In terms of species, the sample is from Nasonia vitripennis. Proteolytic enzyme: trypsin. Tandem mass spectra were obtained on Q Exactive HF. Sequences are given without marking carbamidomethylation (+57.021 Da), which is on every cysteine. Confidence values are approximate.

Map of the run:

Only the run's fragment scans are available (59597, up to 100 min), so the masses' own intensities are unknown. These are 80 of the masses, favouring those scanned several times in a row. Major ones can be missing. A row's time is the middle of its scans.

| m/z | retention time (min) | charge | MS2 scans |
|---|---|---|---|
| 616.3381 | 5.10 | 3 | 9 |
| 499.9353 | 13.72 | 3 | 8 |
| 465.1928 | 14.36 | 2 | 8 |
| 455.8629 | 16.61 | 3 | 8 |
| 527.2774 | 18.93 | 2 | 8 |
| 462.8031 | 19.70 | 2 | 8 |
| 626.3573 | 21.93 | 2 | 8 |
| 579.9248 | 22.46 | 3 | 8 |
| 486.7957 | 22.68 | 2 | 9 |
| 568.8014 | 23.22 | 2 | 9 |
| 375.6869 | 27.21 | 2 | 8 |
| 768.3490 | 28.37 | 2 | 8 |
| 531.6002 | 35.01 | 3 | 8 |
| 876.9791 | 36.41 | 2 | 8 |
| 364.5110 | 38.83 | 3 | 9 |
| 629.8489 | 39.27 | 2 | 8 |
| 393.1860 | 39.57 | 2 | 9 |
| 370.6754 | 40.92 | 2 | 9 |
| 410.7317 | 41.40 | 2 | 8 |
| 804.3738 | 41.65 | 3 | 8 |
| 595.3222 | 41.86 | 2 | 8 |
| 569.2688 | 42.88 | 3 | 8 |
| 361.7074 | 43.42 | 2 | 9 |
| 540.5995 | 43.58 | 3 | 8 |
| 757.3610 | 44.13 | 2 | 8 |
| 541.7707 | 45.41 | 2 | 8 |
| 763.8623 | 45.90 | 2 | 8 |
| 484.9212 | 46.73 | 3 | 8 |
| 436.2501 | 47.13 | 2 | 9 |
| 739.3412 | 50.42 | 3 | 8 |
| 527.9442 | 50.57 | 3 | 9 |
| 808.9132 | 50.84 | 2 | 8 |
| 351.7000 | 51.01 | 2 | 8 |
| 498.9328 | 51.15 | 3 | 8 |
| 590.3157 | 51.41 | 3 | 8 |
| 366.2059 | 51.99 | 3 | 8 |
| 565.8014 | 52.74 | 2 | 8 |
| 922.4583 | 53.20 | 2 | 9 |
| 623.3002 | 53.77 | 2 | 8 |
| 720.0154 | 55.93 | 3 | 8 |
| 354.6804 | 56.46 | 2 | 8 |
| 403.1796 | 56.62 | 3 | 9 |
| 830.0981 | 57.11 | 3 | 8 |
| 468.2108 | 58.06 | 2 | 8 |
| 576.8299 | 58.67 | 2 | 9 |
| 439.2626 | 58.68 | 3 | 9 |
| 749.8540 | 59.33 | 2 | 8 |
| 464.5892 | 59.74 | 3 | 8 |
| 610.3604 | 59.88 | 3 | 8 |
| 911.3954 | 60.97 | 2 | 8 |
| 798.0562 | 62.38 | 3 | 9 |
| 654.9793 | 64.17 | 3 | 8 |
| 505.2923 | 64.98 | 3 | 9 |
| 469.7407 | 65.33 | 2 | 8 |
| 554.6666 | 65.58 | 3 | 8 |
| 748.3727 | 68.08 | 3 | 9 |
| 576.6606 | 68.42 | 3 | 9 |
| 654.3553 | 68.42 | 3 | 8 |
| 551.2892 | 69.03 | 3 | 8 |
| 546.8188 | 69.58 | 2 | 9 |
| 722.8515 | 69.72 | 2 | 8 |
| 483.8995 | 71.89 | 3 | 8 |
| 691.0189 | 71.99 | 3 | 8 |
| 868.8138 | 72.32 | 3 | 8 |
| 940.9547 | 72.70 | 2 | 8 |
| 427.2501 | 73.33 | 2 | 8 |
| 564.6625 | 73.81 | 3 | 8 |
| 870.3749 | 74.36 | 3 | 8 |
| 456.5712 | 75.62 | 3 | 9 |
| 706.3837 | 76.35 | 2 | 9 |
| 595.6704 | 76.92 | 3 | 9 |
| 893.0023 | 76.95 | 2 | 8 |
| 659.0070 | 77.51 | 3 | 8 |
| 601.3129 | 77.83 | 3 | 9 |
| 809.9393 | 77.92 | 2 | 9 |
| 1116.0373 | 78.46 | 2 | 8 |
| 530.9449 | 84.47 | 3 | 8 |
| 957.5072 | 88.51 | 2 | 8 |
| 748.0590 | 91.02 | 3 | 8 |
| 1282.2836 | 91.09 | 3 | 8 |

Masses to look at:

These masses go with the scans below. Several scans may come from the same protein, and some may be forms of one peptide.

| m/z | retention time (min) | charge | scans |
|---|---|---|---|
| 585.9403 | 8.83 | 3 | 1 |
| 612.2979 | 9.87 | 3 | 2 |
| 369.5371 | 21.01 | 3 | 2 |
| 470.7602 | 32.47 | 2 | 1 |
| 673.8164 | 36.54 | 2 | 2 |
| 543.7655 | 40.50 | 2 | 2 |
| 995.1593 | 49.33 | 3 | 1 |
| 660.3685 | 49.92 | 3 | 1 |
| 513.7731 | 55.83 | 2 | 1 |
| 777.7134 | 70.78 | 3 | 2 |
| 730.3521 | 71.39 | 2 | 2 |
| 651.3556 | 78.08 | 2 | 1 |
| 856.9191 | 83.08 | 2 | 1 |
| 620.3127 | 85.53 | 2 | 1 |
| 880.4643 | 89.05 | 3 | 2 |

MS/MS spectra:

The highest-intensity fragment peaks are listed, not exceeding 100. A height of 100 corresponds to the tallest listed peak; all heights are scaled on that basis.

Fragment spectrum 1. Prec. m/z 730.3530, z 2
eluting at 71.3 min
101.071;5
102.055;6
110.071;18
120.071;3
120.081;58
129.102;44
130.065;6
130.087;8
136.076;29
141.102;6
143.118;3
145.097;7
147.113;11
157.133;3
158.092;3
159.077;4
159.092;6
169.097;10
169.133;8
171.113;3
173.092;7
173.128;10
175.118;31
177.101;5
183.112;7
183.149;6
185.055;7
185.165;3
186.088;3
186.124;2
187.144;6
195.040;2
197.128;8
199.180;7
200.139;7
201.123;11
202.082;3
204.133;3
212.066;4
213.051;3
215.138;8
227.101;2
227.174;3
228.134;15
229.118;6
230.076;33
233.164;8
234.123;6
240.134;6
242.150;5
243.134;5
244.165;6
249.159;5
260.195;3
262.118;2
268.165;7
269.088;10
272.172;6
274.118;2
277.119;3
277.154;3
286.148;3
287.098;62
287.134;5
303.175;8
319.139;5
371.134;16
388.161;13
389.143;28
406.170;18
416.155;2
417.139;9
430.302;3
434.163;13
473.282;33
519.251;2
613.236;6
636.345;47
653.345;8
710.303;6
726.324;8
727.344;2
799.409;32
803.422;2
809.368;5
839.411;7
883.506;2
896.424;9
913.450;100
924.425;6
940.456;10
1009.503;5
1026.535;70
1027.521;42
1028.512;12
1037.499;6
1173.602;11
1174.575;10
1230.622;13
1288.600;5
Proposed peptide: DNGFINYYGLQR
P(correct): 0.99
Annotation: y1 175.118 | y2 303.175 | y4 473.282 | y5 636.345 | y6 799.409 | y7 913.450 | y8 1026.535 | y9 1173.602 | y10 1230.622 | b2 230.076 | b3 287.098 | b4 434.163 | y1-NH3 158.092 | y2-NH3 286.148 | y7-NH3 896.424 | y8-NH3 1009.503 | b2-H2O 212.066 | b2-NH3 213.051 | b3-H2O 269.088 | b4-H2O 416.155 | b4-NH3 417.139 | a2 202.082 | a4 406.170 | int(GL-CO) 143.118 | int(GL) 171.113 | int(IN-CO) 200.139 | int(IN) 228.134 | int(LQ) 242.150 | int(NGF) 319.139 | imm Q 101.071 | imm F 120.081 | imm Y 136.076

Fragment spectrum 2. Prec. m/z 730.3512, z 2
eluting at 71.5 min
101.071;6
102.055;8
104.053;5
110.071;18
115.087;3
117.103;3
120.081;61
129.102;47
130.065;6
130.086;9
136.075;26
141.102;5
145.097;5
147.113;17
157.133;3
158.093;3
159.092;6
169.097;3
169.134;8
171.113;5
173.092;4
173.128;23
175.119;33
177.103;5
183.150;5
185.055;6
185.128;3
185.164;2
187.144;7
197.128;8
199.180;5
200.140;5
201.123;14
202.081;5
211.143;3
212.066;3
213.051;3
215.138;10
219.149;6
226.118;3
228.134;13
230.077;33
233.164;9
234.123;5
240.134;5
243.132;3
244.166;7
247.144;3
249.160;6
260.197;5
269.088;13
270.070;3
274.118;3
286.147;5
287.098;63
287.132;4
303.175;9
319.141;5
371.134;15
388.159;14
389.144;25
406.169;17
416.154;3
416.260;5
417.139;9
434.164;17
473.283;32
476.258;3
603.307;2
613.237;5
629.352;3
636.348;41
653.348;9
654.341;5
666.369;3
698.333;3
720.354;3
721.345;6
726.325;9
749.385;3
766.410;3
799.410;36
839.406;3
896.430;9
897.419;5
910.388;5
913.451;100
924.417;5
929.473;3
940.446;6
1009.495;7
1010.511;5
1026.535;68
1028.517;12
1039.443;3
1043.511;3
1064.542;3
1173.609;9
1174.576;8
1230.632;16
The same precursor as scan 1 and at about the same time. The peaks in common include scan 1's y2, y4, y5, y6, y7, y8, y9 and y10.
Proposed peptide: DNGFINYYGLQR
P(correct): 0.99
Annotation: y1 175.119 | y2 303.175 | y3 416.260 | y4 473.283 | y5 636.348 | y6 799.410 | y7 913.451 | y8 1026.535 | y9 1173.609 | y10 1230.632 | b2 230.077 | b3 287.098 | b4 434.164 | y1-NH3 158.093 | y2-NH3 286.147 | y7-NH3 896.430 | b2-H2O 212.066 | b2-NH3 213.051 | b3-H2O 269.088 | b3-NH3 270.070 | b4-H2O 416.154 | b4-NH3 417.139 | a2 202.081 | a4 406.169 | prec-H2O++ 721.345 | int(GL) 171.113 | int(IN-CO) 200.140 | int(IN) 228.134 | int(NGF) 319.141 | imm Q 101.071 | imm F 120.081 | imm Y 136.075

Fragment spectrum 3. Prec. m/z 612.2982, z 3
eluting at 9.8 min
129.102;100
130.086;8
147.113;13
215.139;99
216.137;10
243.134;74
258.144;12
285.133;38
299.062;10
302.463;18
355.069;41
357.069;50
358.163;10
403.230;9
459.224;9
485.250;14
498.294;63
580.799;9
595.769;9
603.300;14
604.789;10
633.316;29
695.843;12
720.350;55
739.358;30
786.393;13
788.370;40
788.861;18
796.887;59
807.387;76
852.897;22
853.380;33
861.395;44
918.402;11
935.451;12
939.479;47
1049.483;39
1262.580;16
Proposed peptide: IEDSKNVNQSSTEQQK
P(correct): 0.99
Annotation: y1 147.113 | y3 403.230 | y5 633.316 | y6 720.350 | y7 807.387 | y8 935.451 | y9 1049.483 | y11 1262.580 | y12++ 695.843 | y13++ 739.358 | y14++ 796.887 | y15++ 861.395 | b2 243.134 | b3 358.163 | b7 786.393 | y1-H2O 129.102 | y1-NH3 130.086 | y2-NH3 258.144 | y8-NH3 918.402 | y8-H2O++ 459.224 | y14-NH3++ 788.370 | y15-NH3++ 852.897 | a2 215.139

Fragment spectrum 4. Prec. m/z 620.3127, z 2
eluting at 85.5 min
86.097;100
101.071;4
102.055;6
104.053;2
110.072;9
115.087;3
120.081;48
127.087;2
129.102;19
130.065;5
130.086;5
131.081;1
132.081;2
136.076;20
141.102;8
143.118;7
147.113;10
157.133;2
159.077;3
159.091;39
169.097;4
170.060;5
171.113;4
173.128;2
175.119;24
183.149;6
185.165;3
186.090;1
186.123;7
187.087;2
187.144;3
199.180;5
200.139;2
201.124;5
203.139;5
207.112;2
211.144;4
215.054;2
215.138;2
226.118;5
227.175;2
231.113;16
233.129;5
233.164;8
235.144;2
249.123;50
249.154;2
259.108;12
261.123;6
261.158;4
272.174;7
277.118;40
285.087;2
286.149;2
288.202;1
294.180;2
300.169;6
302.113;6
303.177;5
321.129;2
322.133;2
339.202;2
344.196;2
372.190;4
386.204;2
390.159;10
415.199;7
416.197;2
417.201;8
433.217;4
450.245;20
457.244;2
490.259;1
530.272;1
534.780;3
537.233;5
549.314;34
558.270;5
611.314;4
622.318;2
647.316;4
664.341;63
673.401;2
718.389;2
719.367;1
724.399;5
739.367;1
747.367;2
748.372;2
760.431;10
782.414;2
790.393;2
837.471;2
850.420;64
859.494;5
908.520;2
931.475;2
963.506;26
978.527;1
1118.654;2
Proposed peptide: EFLWDVFQR
P(correct): 0.99
Annotation: y1 175.119 | y2 303.177 | y3 450.245 | y4 549.314 | y5 664.341 | y6 850.420 | y7 963.506 | b2 277.118 | y2-NH3 286.149 | y3-NH3 433.217 | y5-NH3 647.316 | y6-NH3++ 417.201 | b2-H2O 259.108 | b3-H2O 372.190 | b4-H2O 558.270 | a1 102.055 | a2 249.123 | int(FL-CO) 233.164 | int(FL) 261.158 | int(LW-CO) 272.174 | int(LW) 300.169 | int(WD) 302.113 | int(LWD) 415.199 | imm L/I 86.097 | imm Q 101.071 | imm F 120.081 | imm W 159.091
Looks chimeric with: GKEAPQLLAPIPYEFIA, charge 3, m/z 619.68; its peaks: b2 186.123 | y2 203.139 | b4 386.204 | b6 611.314 | b7 724.399 | y6 739.367 | b9 908.520 | b11 1118.654

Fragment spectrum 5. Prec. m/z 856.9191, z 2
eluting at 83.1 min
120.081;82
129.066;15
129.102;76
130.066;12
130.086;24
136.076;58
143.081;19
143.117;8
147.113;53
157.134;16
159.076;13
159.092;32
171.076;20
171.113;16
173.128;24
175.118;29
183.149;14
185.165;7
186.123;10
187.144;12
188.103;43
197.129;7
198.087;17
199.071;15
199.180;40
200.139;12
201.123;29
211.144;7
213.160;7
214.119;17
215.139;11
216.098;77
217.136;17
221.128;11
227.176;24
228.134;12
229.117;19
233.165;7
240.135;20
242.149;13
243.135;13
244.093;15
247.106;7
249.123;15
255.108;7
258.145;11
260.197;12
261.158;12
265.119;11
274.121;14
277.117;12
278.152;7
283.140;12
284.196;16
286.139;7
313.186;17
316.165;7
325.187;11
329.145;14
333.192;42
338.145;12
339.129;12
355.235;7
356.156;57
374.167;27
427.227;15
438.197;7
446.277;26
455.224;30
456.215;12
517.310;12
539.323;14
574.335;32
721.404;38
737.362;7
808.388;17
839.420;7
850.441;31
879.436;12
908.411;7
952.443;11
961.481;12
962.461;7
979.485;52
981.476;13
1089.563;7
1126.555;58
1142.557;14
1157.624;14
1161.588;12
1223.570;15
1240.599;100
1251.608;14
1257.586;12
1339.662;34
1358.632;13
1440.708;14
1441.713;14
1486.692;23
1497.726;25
Proposed peptide: NTGTVNFEEFGALWK
P(correct): 0.99
Annotation: y1 147.113 | y2 333.192 | y3 446.277 | y4 517.310 | y5 574.335 | y6 721.404 | y7 850.441 | y8 979.485 | y9 1126.555 | y10 1240.599 | y11 1339.662 | y12 1440.708 | y13 1497.726 | b2 216.098 | b4 374.167 | y1-H2O 129.102 | y1-NH3 130.086 | y2-NH3 316.165 | y8-H2O 961.481 | y8-NH3 962.461 | y10-NH3 1223.570 | b2-H2O 198.087 | b2-NH3 199.071 | b3-H2O 255.108 | b4-H2O 356.156 | b5-H2O 455.224 | b5-NH3 456.215 | a2 188.103 | int(GA) 129.066 | int(TG) 159.076 | int(TV-CO) 173.128 | int(VN-CO) 186.123 | int(TV) 201.123 | int(VN) 214.119 | int(GTV-H2O) 240.135 | int(GAL) 242.149 | int(FE-CO) 249.123 | int(GTV) 258.145 | int(FE) 277.117 | imm F 120.081 | imm W 159.092 | y12 isotope 1441.713

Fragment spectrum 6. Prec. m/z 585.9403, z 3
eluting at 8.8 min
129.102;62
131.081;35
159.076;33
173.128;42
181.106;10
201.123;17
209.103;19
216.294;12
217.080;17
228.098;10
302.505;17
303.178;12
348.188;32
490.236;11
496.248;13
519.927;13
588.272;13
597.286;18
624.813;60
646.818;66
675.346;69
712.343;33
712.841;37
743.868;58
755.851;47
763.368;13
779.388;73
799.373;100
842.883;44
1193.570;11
Proposed peptide: ASSSMVEESKEKDSNK
P(correct): 0.99
Annotation: y2++ 131.081 | y3 348.188 | y10 1193.570 | y10++ 597.286 | y11++ 646.818 | y12++ 712.343 | y13++ 755.851 | y14++ 799.373 | y15++ 842.883 | b2 159.076 | y1-H2O 129.102 | y10-H2O++ 588.272 | b3-H2O 228.098 | int(ES) 217.080 | y12++ isotope 712.841

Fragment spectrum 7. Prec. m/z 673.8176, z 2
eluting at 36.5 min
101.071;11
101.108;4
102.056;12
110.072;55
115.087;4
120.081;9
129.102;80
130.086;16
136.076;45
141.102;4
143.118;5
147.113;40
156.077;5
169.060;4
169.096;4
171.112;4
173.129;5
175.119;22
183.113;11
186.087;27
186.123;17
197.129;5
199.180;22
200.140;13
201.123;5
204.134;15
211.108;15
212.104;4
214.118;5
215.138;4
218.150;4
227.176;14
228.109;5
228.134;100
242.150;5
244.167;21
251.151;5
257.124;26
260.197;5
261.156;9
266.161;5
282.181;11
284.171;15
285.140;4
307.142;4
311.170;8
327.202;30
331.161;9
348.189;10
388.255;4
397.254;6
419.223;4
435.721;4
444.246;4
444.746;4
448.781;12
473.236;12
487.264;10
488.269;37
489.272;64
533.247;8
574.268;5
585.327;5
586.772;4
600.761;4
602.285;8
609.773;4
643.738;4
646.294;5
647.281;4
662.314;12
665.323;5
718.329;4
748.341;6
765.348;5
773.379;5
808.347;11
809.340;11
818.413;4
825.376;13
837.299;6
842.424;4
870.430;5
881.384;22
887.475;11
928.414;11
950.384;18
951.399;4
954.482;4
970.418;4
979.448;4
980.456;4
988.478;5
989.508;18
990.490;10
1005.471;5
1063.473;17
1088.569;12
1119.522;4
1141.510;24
Proposed peptide: GGDYCHFILHK
P(correct): 0.99
Annotation: y1 147.113 | y2 284.171 | y3 397.254 | y7 954.482 | b7 837.299 | b8 950.384 | b9 1063.473 | b10++ 600.761 | y1-H2O 129.102 | y1-NH3 130.086 | y2-H2O 266.161 | imm K 101.108 | imm H 110.072 | imm F 120.081 | imm Y 136.076

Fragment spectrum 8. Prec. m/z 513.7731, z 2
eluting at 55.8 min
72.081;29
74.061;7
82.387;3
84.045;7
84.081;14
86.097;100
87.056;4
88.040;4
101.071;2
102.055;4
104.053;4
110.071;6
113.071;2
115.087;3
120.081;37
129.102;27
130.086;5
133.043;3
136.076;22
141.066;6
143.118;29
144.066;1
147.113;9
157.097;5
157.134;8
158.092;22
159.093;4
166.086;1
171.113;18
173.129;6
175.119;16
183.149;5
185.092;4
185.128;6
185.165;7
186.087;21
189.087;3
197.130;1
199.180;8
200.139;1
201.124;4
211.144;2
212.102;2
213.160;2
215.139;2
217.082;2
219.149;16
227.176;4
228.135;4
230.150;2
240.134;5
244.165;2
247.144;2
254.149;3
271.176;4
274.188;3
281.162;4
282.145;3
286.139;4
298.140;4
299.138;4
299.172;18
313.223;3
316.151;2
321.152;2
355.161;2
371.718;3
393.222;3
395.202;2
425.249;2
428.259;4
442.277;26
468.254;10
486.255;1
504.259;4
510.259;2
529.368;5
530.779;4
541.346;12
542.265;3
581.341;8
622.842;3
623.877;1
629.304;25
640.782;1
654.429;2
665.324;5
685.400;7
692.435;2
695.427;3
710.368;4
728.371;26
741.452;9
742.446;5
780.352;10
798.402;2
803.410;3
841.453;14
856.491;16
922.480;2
Proposed peptide: NALVSFGYR
P(correct): 0.99
Annotation: y1 175.119 | y3 395.202 | y4 542.265 | y5 629.304 | y6 728.371 | y7 841.453 | b2 186.087 | b3 299.172 | y2-NH3 321.152 | y6-H2O 710.368 | b3-H2O 281.162 | b3-NH3 282.145 | a1 87.056 | a2 158.092 | a3 271.176 | int(AL-CO) 157.134 | int(AL) 185.128 | int(LV-CO) 185.165 | int(LV) 213.160 | imm V 72.081 | imm L/I 86.097 | imm F 120.081 | imm Y 136.076
Looks chimeric with: AVDSLVPIGR, charge 2, m/z 513.80; its peaks: b2 171.113 | b3 286.139 | y4 442.277 | b5 486.255 | y5 541.346 | y6 654.429 | y8 856.491

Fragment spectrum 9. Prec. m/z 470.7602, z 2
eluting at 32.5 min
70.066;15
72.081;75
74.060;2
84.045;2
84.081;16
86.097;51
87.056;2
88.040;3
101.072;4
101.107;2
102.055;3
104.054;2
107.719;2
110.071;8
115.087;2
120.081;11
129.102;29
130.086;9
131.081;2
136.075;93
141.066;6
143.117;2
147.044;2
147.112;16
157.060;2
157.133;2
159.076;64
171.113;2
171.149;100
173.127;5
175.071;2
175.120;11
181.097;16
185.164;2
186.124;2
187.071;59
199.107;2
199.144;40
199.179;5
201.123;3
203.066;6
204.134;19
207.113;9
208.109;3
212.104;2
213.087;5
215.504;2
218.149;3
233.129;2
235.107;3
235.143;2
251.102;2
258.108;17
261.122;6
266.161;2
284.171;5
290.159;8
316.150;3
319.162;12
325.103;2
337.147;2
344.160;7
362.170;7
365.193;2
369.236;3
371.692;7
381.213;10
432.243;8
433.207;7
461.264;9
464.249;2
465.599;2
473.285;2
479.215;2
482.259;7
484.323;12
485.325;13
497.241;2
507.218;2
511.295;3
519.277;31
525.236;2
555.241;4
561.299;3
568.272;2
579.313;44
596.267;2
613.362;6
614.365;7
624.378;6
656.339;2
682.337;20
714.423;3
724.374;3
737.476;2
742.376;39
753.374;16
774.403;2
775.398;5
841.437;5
Proposed peptide: VVYPTYAK
P(correct): 0.99
Annotation: y1 147.112 | y2 218.149 | y3 381.213 | y4 482.259 | y5 579.313 | y5++ 290.159 | y6 742.376 | y6++ 371.692 | y7 841.437 | b2 199.144 | y1-H2O 129.102 | y1-NH3 130.086 | y2-NH3 201.123 | y4-H2O 464.249 | y5-H2O 561.299 | a2 171.149 | int(PT-CO) 171.113 | int(PT-H2O) 181.097 | int(PT) 199.107 | int(YA-CO) 207.113 | int(YP-CO) 233.129 | int(YA) 235.107 | int(YP) 261.122 | int(YPT-H2O) 344.160 | int(YPT) 362.170 | int(PTYA) 433.207 | int(YPTY) 525.236 | imm P 70.066 | imm V 72.081 | imm T 74.060 | imm K-NH3 84.081 | imm K 101.107 | imm Y 136.075
Looks chimeric with: DAAYSLDGK, charge 2, m/z 470.22; its peaks: b2 187.071 | y2 204.134 | b3 258.108 | y3 319.162 | y4 432.243 | y5 519.277 | y6 682.337 | y7 753.374

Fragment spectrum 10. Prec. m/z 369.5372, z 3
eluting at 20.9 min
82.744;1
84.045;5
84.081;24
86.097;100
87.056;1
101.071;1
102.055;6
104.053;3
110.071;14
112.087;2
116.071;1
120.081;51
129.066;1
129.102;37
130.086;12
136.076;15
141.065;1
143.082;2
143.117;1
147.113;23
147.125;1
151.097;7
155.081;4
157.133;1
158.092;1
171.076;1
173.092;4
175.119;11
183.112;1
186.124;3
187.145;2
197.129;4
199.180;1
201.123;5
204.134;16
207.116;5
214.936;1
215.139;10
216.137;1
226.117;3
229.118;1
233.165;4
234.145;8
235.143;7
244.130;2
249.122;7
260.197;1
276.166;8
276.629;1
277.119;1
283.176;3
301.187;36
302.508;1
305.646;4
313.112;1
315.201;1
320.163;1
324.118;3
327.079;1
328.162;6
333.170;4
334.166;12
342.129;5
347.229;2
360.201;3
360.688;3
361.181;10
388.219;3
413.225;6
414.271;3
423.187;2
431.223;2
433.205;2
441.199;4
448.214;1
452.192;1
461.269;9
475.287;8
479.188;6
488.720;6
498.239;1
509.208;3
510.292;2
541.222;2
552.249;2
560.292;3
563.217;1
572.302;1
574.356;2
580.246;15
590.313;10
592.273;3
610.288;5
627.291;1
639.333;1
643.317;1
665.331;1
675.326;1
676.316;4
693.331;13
Proposed peptide: ANHEGALIPGK
P(correct): 0.99
Annotation: y1 147.113 | y2 204.134 | y3 301.187 | y3++ 151.097 | y4 414.271 | b4 452.192 | b5 509.208 | b6 580.246 | b7 693.331 | y1-H2O 129.102 | y1-NH3 130.086 | y2-H2O 186.124 | y3-H2O 283.176 | b6-NH3 563.217 | b7-H2O 675.326 | a2 158.092 | a6 552.249 | a7 665.331 | imm E-H2O 84.045 | imm K-NH3 84.081 | imm L/I 86.097 | imm N 87.056 | imm E 102.055 | imm H 110.071

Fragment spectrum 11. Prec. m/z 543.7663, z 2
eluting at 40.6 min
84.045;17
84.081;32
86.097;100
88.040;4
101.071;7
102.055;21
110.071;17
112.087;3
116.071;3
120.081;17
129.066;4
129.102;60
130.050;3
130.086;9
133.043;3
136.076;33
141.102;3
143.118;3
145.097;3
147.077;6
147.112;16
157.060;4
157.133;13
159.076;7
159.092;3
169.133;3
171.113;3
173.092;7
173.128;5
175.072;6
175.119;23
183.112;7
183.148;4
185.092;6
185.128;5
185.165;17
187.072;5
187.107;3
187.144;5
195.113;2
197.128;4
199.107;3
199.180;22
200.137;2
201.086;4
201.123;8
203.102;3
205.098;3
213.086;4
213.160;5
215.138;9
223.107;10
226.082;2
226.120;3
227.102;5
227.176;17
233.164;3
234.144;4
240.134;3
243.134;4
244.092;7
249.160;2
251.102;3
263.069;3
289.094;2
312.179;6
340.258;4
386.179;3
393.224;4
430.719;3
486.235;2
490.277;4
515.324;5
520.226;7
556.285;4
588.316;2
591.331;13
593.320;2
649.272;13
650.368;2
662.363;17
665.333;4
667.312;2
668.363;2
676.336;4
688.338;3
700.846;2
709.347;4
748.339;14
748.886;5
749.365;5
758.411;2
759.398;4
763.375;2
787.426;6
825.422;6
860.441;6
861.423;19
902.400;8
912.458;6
Proposed peptide: SSSYATMALR
P(correct): 0.99
Annotation: y1 175.119 | y4 490.277 | y5 591.331 | y6 662.363 | y7 825.422 | y8 912.458 | b2 175.072 | b2-H2O 157.060 | b3-H2O 244.092 | a2 147.077 | imm L/I 86.097 | imm R-NH3 112.087 | imm Y 136.076

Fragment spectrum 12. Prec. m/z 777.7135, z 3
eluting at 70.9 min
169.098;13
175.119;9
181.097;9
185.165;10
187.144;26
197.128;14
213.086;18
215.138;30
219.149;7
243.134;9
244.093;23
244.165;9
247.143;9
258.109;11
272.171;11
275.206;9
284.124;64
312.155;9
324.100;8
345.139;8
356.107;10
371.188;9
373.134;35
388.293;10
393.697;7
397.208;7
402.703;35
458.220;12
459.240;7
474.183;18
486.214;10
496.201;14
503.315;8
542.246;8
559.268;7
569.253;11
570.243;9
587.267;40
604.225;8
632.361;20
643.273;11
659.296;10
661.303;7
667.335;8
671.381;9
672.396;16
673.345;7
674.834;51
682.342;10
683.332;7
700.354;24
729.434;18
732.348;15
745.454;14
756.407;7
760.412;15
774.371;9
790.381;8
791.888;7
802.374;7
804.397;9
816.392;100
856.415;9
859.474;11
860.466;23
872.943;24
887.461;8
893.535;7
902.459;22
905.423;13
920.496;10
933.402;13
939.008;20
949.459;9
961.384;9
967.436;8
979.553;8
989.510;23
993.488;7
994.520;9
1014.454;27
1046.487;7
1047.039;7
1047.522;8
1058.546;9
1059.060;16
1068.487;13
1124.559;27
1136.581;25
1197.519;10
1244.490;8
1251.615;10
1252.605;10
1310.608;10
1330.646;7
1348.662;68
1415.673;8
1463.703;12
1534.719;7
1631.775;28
Proposed peptide: LTDQEIPADPDFEDIEDLKK
P(correct): 0.99
Annotation: y2 275.206 | y3 388.293 | y4 503.315 | y5 632.361 | y6 745.454 | y7 860.466 | y8 989.510 | y9 1136.581 | y10 1251.615 | y11 1348.662 | y11++ 674.834 | y12 1463.703 | y12++ 732.348 | y13 1534.719 | y14 1631.775 | y14++ 816.392 | y15++ 872.943 | b2 215.138 | b4 458.220 | b5 587.267 | b6 700.354 | y11-H2O 1330.646 | b2-H2O 197.128 | b3-H2O 312.155 | b5-H2O 569.253 | b5-NH3 570.243 | b6-H2O 682.342 | b6-NH3 683.332 | a2 187.144 | a5 559.268 | int(PA) 169.098 | int(DP) 213.086 | int(EI) 243.134 | int(DQ) 244.093 | int(QE) 258.109 | int(PAD) 284.124 | int(TDQ) 345.139 | int(DQE) 373.134 | int(IPAD) 397.208 | int(TDQE) 474.183 | int(PADPD) 496.201 | int(PDFED) 604.225 | int(PADPDF) 643.273

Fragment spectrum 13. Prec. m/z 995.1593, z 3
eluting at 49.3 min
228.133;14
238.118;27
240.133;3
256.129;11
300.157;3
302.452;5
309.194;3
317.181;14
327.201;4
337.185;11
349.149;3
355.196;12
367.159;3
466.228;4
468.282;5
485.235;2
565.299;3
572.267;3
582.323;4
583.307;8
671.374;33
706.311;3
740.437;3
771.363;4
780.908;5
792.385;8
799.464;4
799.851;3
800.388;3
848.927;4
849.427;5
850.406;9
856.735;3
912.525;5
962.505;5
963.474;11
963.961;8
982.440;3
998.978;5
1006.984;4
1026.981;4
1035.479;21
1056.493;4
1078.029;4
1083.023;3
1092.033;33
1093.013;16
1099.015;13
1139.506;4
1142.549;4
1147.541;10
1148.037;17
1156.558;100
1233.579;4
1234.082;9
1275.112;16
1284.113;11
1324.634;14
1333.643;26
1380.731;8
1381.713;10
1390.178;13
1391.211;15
Proposed peptide: SISKNETQKHESDVINDSGIEPGTVINA via the M+1 peak
P(correct): 0.90
Annotation: y3 317.181 | y7 671.374 | b14++ 792.385 | b15++ 848.927 | b17++ 963.474 | b18++ 1006.984 | b19++ 1035.479 | b20++ 1092.033 | b21++ 1156.558 | b23++ 1233.579 | b24++ 1284.113 | b25++ 1333.643 | b26++ 1390.178 | y3-NH3 300.157 | y14-H2O 1381.713 | b19-NH3++ 1026.981 | b20-H2O++ 1083.023 | b21-H2O++ 1147.541 | b21-NH3++ 1148.037 | b24-H2O++ 1275.112 | b25-H2O++ 1324.634 | int(IN) 228.133 | int(PGT-H2O) 238.118 | int(PGT) 256.129 | int(VIN) 327.201 | int(PGTV) 355.196 | int(PGTVI) 468.282 | int(PGTVIN) 582.323 | b15++ isotope 849.427 | b23++ isotope 1234.082

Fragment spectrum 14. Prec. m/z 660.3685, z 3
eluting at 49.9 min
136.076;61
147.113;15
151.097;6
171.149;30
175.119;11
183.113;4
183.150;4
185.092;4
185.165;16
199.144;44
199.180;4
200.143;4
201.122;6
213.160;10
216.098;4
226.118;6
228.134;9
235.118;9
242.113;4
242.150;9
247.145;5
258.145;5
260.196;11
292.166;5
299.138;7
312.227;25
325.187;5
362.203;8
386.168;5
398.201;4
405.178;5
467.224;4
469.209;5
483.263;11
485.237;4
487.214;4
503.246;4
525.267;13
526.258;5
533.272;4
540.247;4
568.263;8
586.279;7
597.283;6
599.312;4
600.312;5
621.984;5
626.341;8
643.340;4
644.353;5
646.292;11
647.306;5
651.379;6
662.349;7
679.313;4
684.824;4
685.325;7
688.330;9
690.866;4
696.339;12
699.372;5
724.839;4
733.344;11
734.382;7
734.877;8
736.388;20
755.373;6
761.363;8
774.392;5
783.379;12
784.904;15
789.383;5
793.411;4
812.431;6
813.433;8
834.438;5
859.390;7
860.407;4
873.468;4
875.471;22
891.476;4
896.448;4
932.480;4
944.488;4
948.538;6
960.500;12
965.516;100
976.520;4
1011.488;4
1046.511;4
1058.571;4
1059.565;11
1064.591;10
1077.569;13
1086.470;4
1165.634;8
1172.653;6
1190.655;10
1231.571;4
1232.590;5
Proposed peptide: VVLVTSGGTTVPLEHNTVR
P(correct): 0.99
Annotation: y1 175.119 | y5 626.341 | y6 755.373 | y8 965.516 | y8++ 483.263 | y9 1064.591 | y10 1165.634 | y12++ 662.349 | y13++ 690.866 | y14++ 734.382 | y15++ 784.904 | y16++ 834.438 | b2 199.144 | b3 312.227 | a2 171.149 | int(GGT) 216.098 | y14++ isotope 734.877

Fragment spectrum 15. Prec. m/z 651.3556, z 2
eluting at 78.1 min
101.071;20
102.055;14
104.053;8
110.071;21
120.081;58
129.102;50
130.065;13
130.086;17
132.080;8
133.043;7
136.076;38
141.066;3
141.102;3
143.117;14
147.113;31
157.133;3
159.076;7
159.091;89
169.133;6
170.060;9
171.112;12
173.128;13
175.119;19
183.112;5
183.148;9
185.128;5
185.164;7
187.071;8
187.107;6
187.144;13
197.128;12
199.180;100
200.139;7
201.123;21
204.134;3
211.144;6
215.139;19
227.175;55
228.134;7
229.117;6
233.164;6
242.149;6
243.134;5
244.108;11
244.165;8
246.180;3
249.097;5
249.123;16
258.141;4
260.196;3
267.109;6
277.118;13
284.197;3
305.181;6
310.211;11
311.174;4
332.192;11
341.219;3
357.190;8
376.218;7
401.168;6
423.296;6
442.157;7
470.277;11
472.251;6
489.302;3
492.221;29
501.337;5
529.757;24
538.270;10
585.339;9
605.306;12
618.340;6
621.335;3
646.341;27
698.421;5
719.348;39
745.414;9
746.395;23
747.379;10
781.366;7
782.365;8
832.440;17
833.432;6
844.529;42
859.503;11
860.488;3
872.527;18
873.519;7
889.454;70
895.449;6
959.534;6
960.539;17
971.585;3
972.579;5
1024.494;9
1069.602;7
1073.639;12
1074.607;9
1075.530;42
Proposed peptide: LLWGINICGQK
P(correct): 0.99
Annotation: y1 147.113 | y3 332.192 | y4 492.221 | y5 605.306 | y6 719.348 | y7 832.440 | y8 889.454 | y9 1075.530 | y9++ 538.270 | b2 227.175 | b4 470.277 | y1-H2O 129.102 | y1-NH3 130.086 | y2-NH3 258.141 | y9-NH3++ 529.757 | a2 199.180 | int(INI) 341.219 | int(LWG) 357.190 | imm Q 101.071 | imm C(cam) 133.043 | imm W 159.091

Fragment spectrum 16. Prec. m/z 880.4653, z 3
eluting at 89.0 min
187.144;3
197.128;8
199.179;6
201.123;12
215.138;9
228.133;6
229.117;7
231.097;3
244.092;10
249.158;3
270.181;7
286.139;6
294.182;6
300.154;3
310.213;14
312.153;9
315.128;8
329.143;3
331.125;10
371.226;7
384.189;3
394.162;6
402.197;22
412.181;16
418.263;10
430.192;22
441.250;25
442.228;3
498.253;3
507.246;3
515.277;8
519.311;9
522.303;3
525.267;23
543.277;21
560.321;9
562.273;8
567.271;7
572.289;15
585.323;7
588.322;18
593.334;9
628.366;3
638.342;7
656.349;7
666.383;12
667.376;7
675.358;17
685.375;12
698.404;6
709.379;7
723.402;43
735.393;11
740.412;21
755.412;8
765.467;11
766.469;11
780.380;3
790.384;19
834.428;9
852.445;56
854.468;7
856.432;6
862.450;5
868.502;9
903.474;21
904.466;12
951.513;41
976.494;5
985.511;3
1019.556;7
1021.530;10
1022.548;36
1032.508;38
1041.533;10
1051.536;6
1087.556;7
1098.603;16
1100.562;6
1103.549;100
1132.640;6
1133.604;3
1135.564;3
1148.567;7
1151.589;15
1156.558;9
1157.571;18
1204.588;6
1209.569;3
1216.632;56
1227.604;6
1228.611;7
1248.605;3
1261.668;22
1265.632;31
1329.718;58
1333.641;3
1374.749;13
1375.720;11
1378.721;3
Proposed peptide: LKEVDLGITEYINEAVEGFTGTIK
P(correct): 0.99
Annotation: y4 418.263 | y5 519.311 | y6 666.383 | y7 723.402 | y8 852.445 | y9 951.513 | y10 1022.548 | y11 1151.589 | y12 1265.632 | y13 1378.721 | b3 371.226 | b5 585.323 | b6 698.404 | b8 868.502 | b10 1098.603 | b11 1261.668 | b12 1374.749 | y4-NH3++ 201.123 | y8-H2O 834.428 | y12-NH3 1248.605 | int(DLG) 286.139 | int(EAV) 300.154 | int(NEA) 315.128 | int(TEY) 394.162 | int(ITEY) 507.246

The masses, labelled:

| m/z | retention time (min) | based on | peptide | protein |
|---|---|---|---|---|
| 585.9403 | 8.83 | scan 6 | ASSSMVEESKEKDSNK | Pseudouridylate synthase 7 homolog (A0A7M7G4L4) |
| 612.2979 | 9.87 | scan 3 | IEDSKNVNQSSTEQQK | Pseudouridylate synthase 7 homolog (A0A7M7G4L4) |
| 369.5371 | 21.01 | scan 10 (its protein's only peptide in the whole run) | ANHEGALIPGK | Farnesoic acid O-methyl transferase domain-containing protein (A0A7M7LUU8) (rests on one peptide) |
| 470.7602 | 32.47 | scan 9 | VVYPTYAK | Pseudouridylate synthase 7 homolog (A0A7M7G4L4) |
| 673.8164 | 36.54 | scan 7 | GGDYCHFILHK | Pseudouridylate synthase 7 homolog (A0A7M7G4L4) |
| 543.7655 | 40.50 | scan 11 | SSSYATMALR | Pseudouridylate synthase 7 homolog (A0A7M7G4L4) |
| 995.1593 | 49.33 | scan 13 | SISKNETQKHESDVINDSGIEPGTVINA via the M+1 peak | Pseudouridylate synthase 7 homolog (A0A7M7G4L4) |
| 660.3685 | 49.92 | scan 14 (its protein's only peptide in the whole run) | VVLVTSGGTTVPLEHNTVR | DNA/pantothenate metabolism flavoprotein C-terminal domain-containing protein (A0A7M7QD47) (rests on one peptide) |
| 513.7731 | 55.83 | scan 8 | NALVSFGYR | Programmed cell death protein 6 (A0A7M7Q6B5) |
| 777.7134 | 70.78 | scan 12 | LTDQEIPADPDFEDIEDLKK | Pseudouridylate synthase 7 homolog (A0A7M7G4L4) |
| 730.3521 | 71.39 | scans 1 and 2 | DNGFINYYGLQR | Pseudouridylate synthase 7 homolog (A0A7M7G4L4) |
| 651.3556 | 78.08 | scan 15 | LLWGINICGQK | Pseudouridylate synthase 7 homolog (A0A7M7G4L4) |
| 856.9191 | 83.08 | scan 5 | NTGTVNFEEFGALWK | Programmed cell death protein 6 (A0A7M7Q6B5) |
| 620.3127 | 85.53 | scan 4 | EFLWDVFQR | Programmed cell death protein 6 (A0A7M7Q6B5) |
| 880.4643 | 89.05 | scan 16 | LKEVDLGITEYINEAVEGFTGTIK | Pseudouridylate synthase 7 homolog (A0A7M7G4L4) |

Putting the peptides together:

- Scans 1, 2, 3, 6, 7, 9, 11, 12, 13, 15 and 16: 10 peptides of Pseudouridylate synthase 7 homolog (A0A7M7G4L4). These scans cover residues 78-101, 121-140, 222-232, 336-347, 417-427, 517-532, 585-592, 678-687 and 790-833 of its 833 residues.
- Scans 4, 5 and 8: 3 peptides of Programmed cell death protein 6 (100118174, A0A7M7Q6B5). These scans cover residues 11-19, 61-75 and 102-110 of its 177 residues.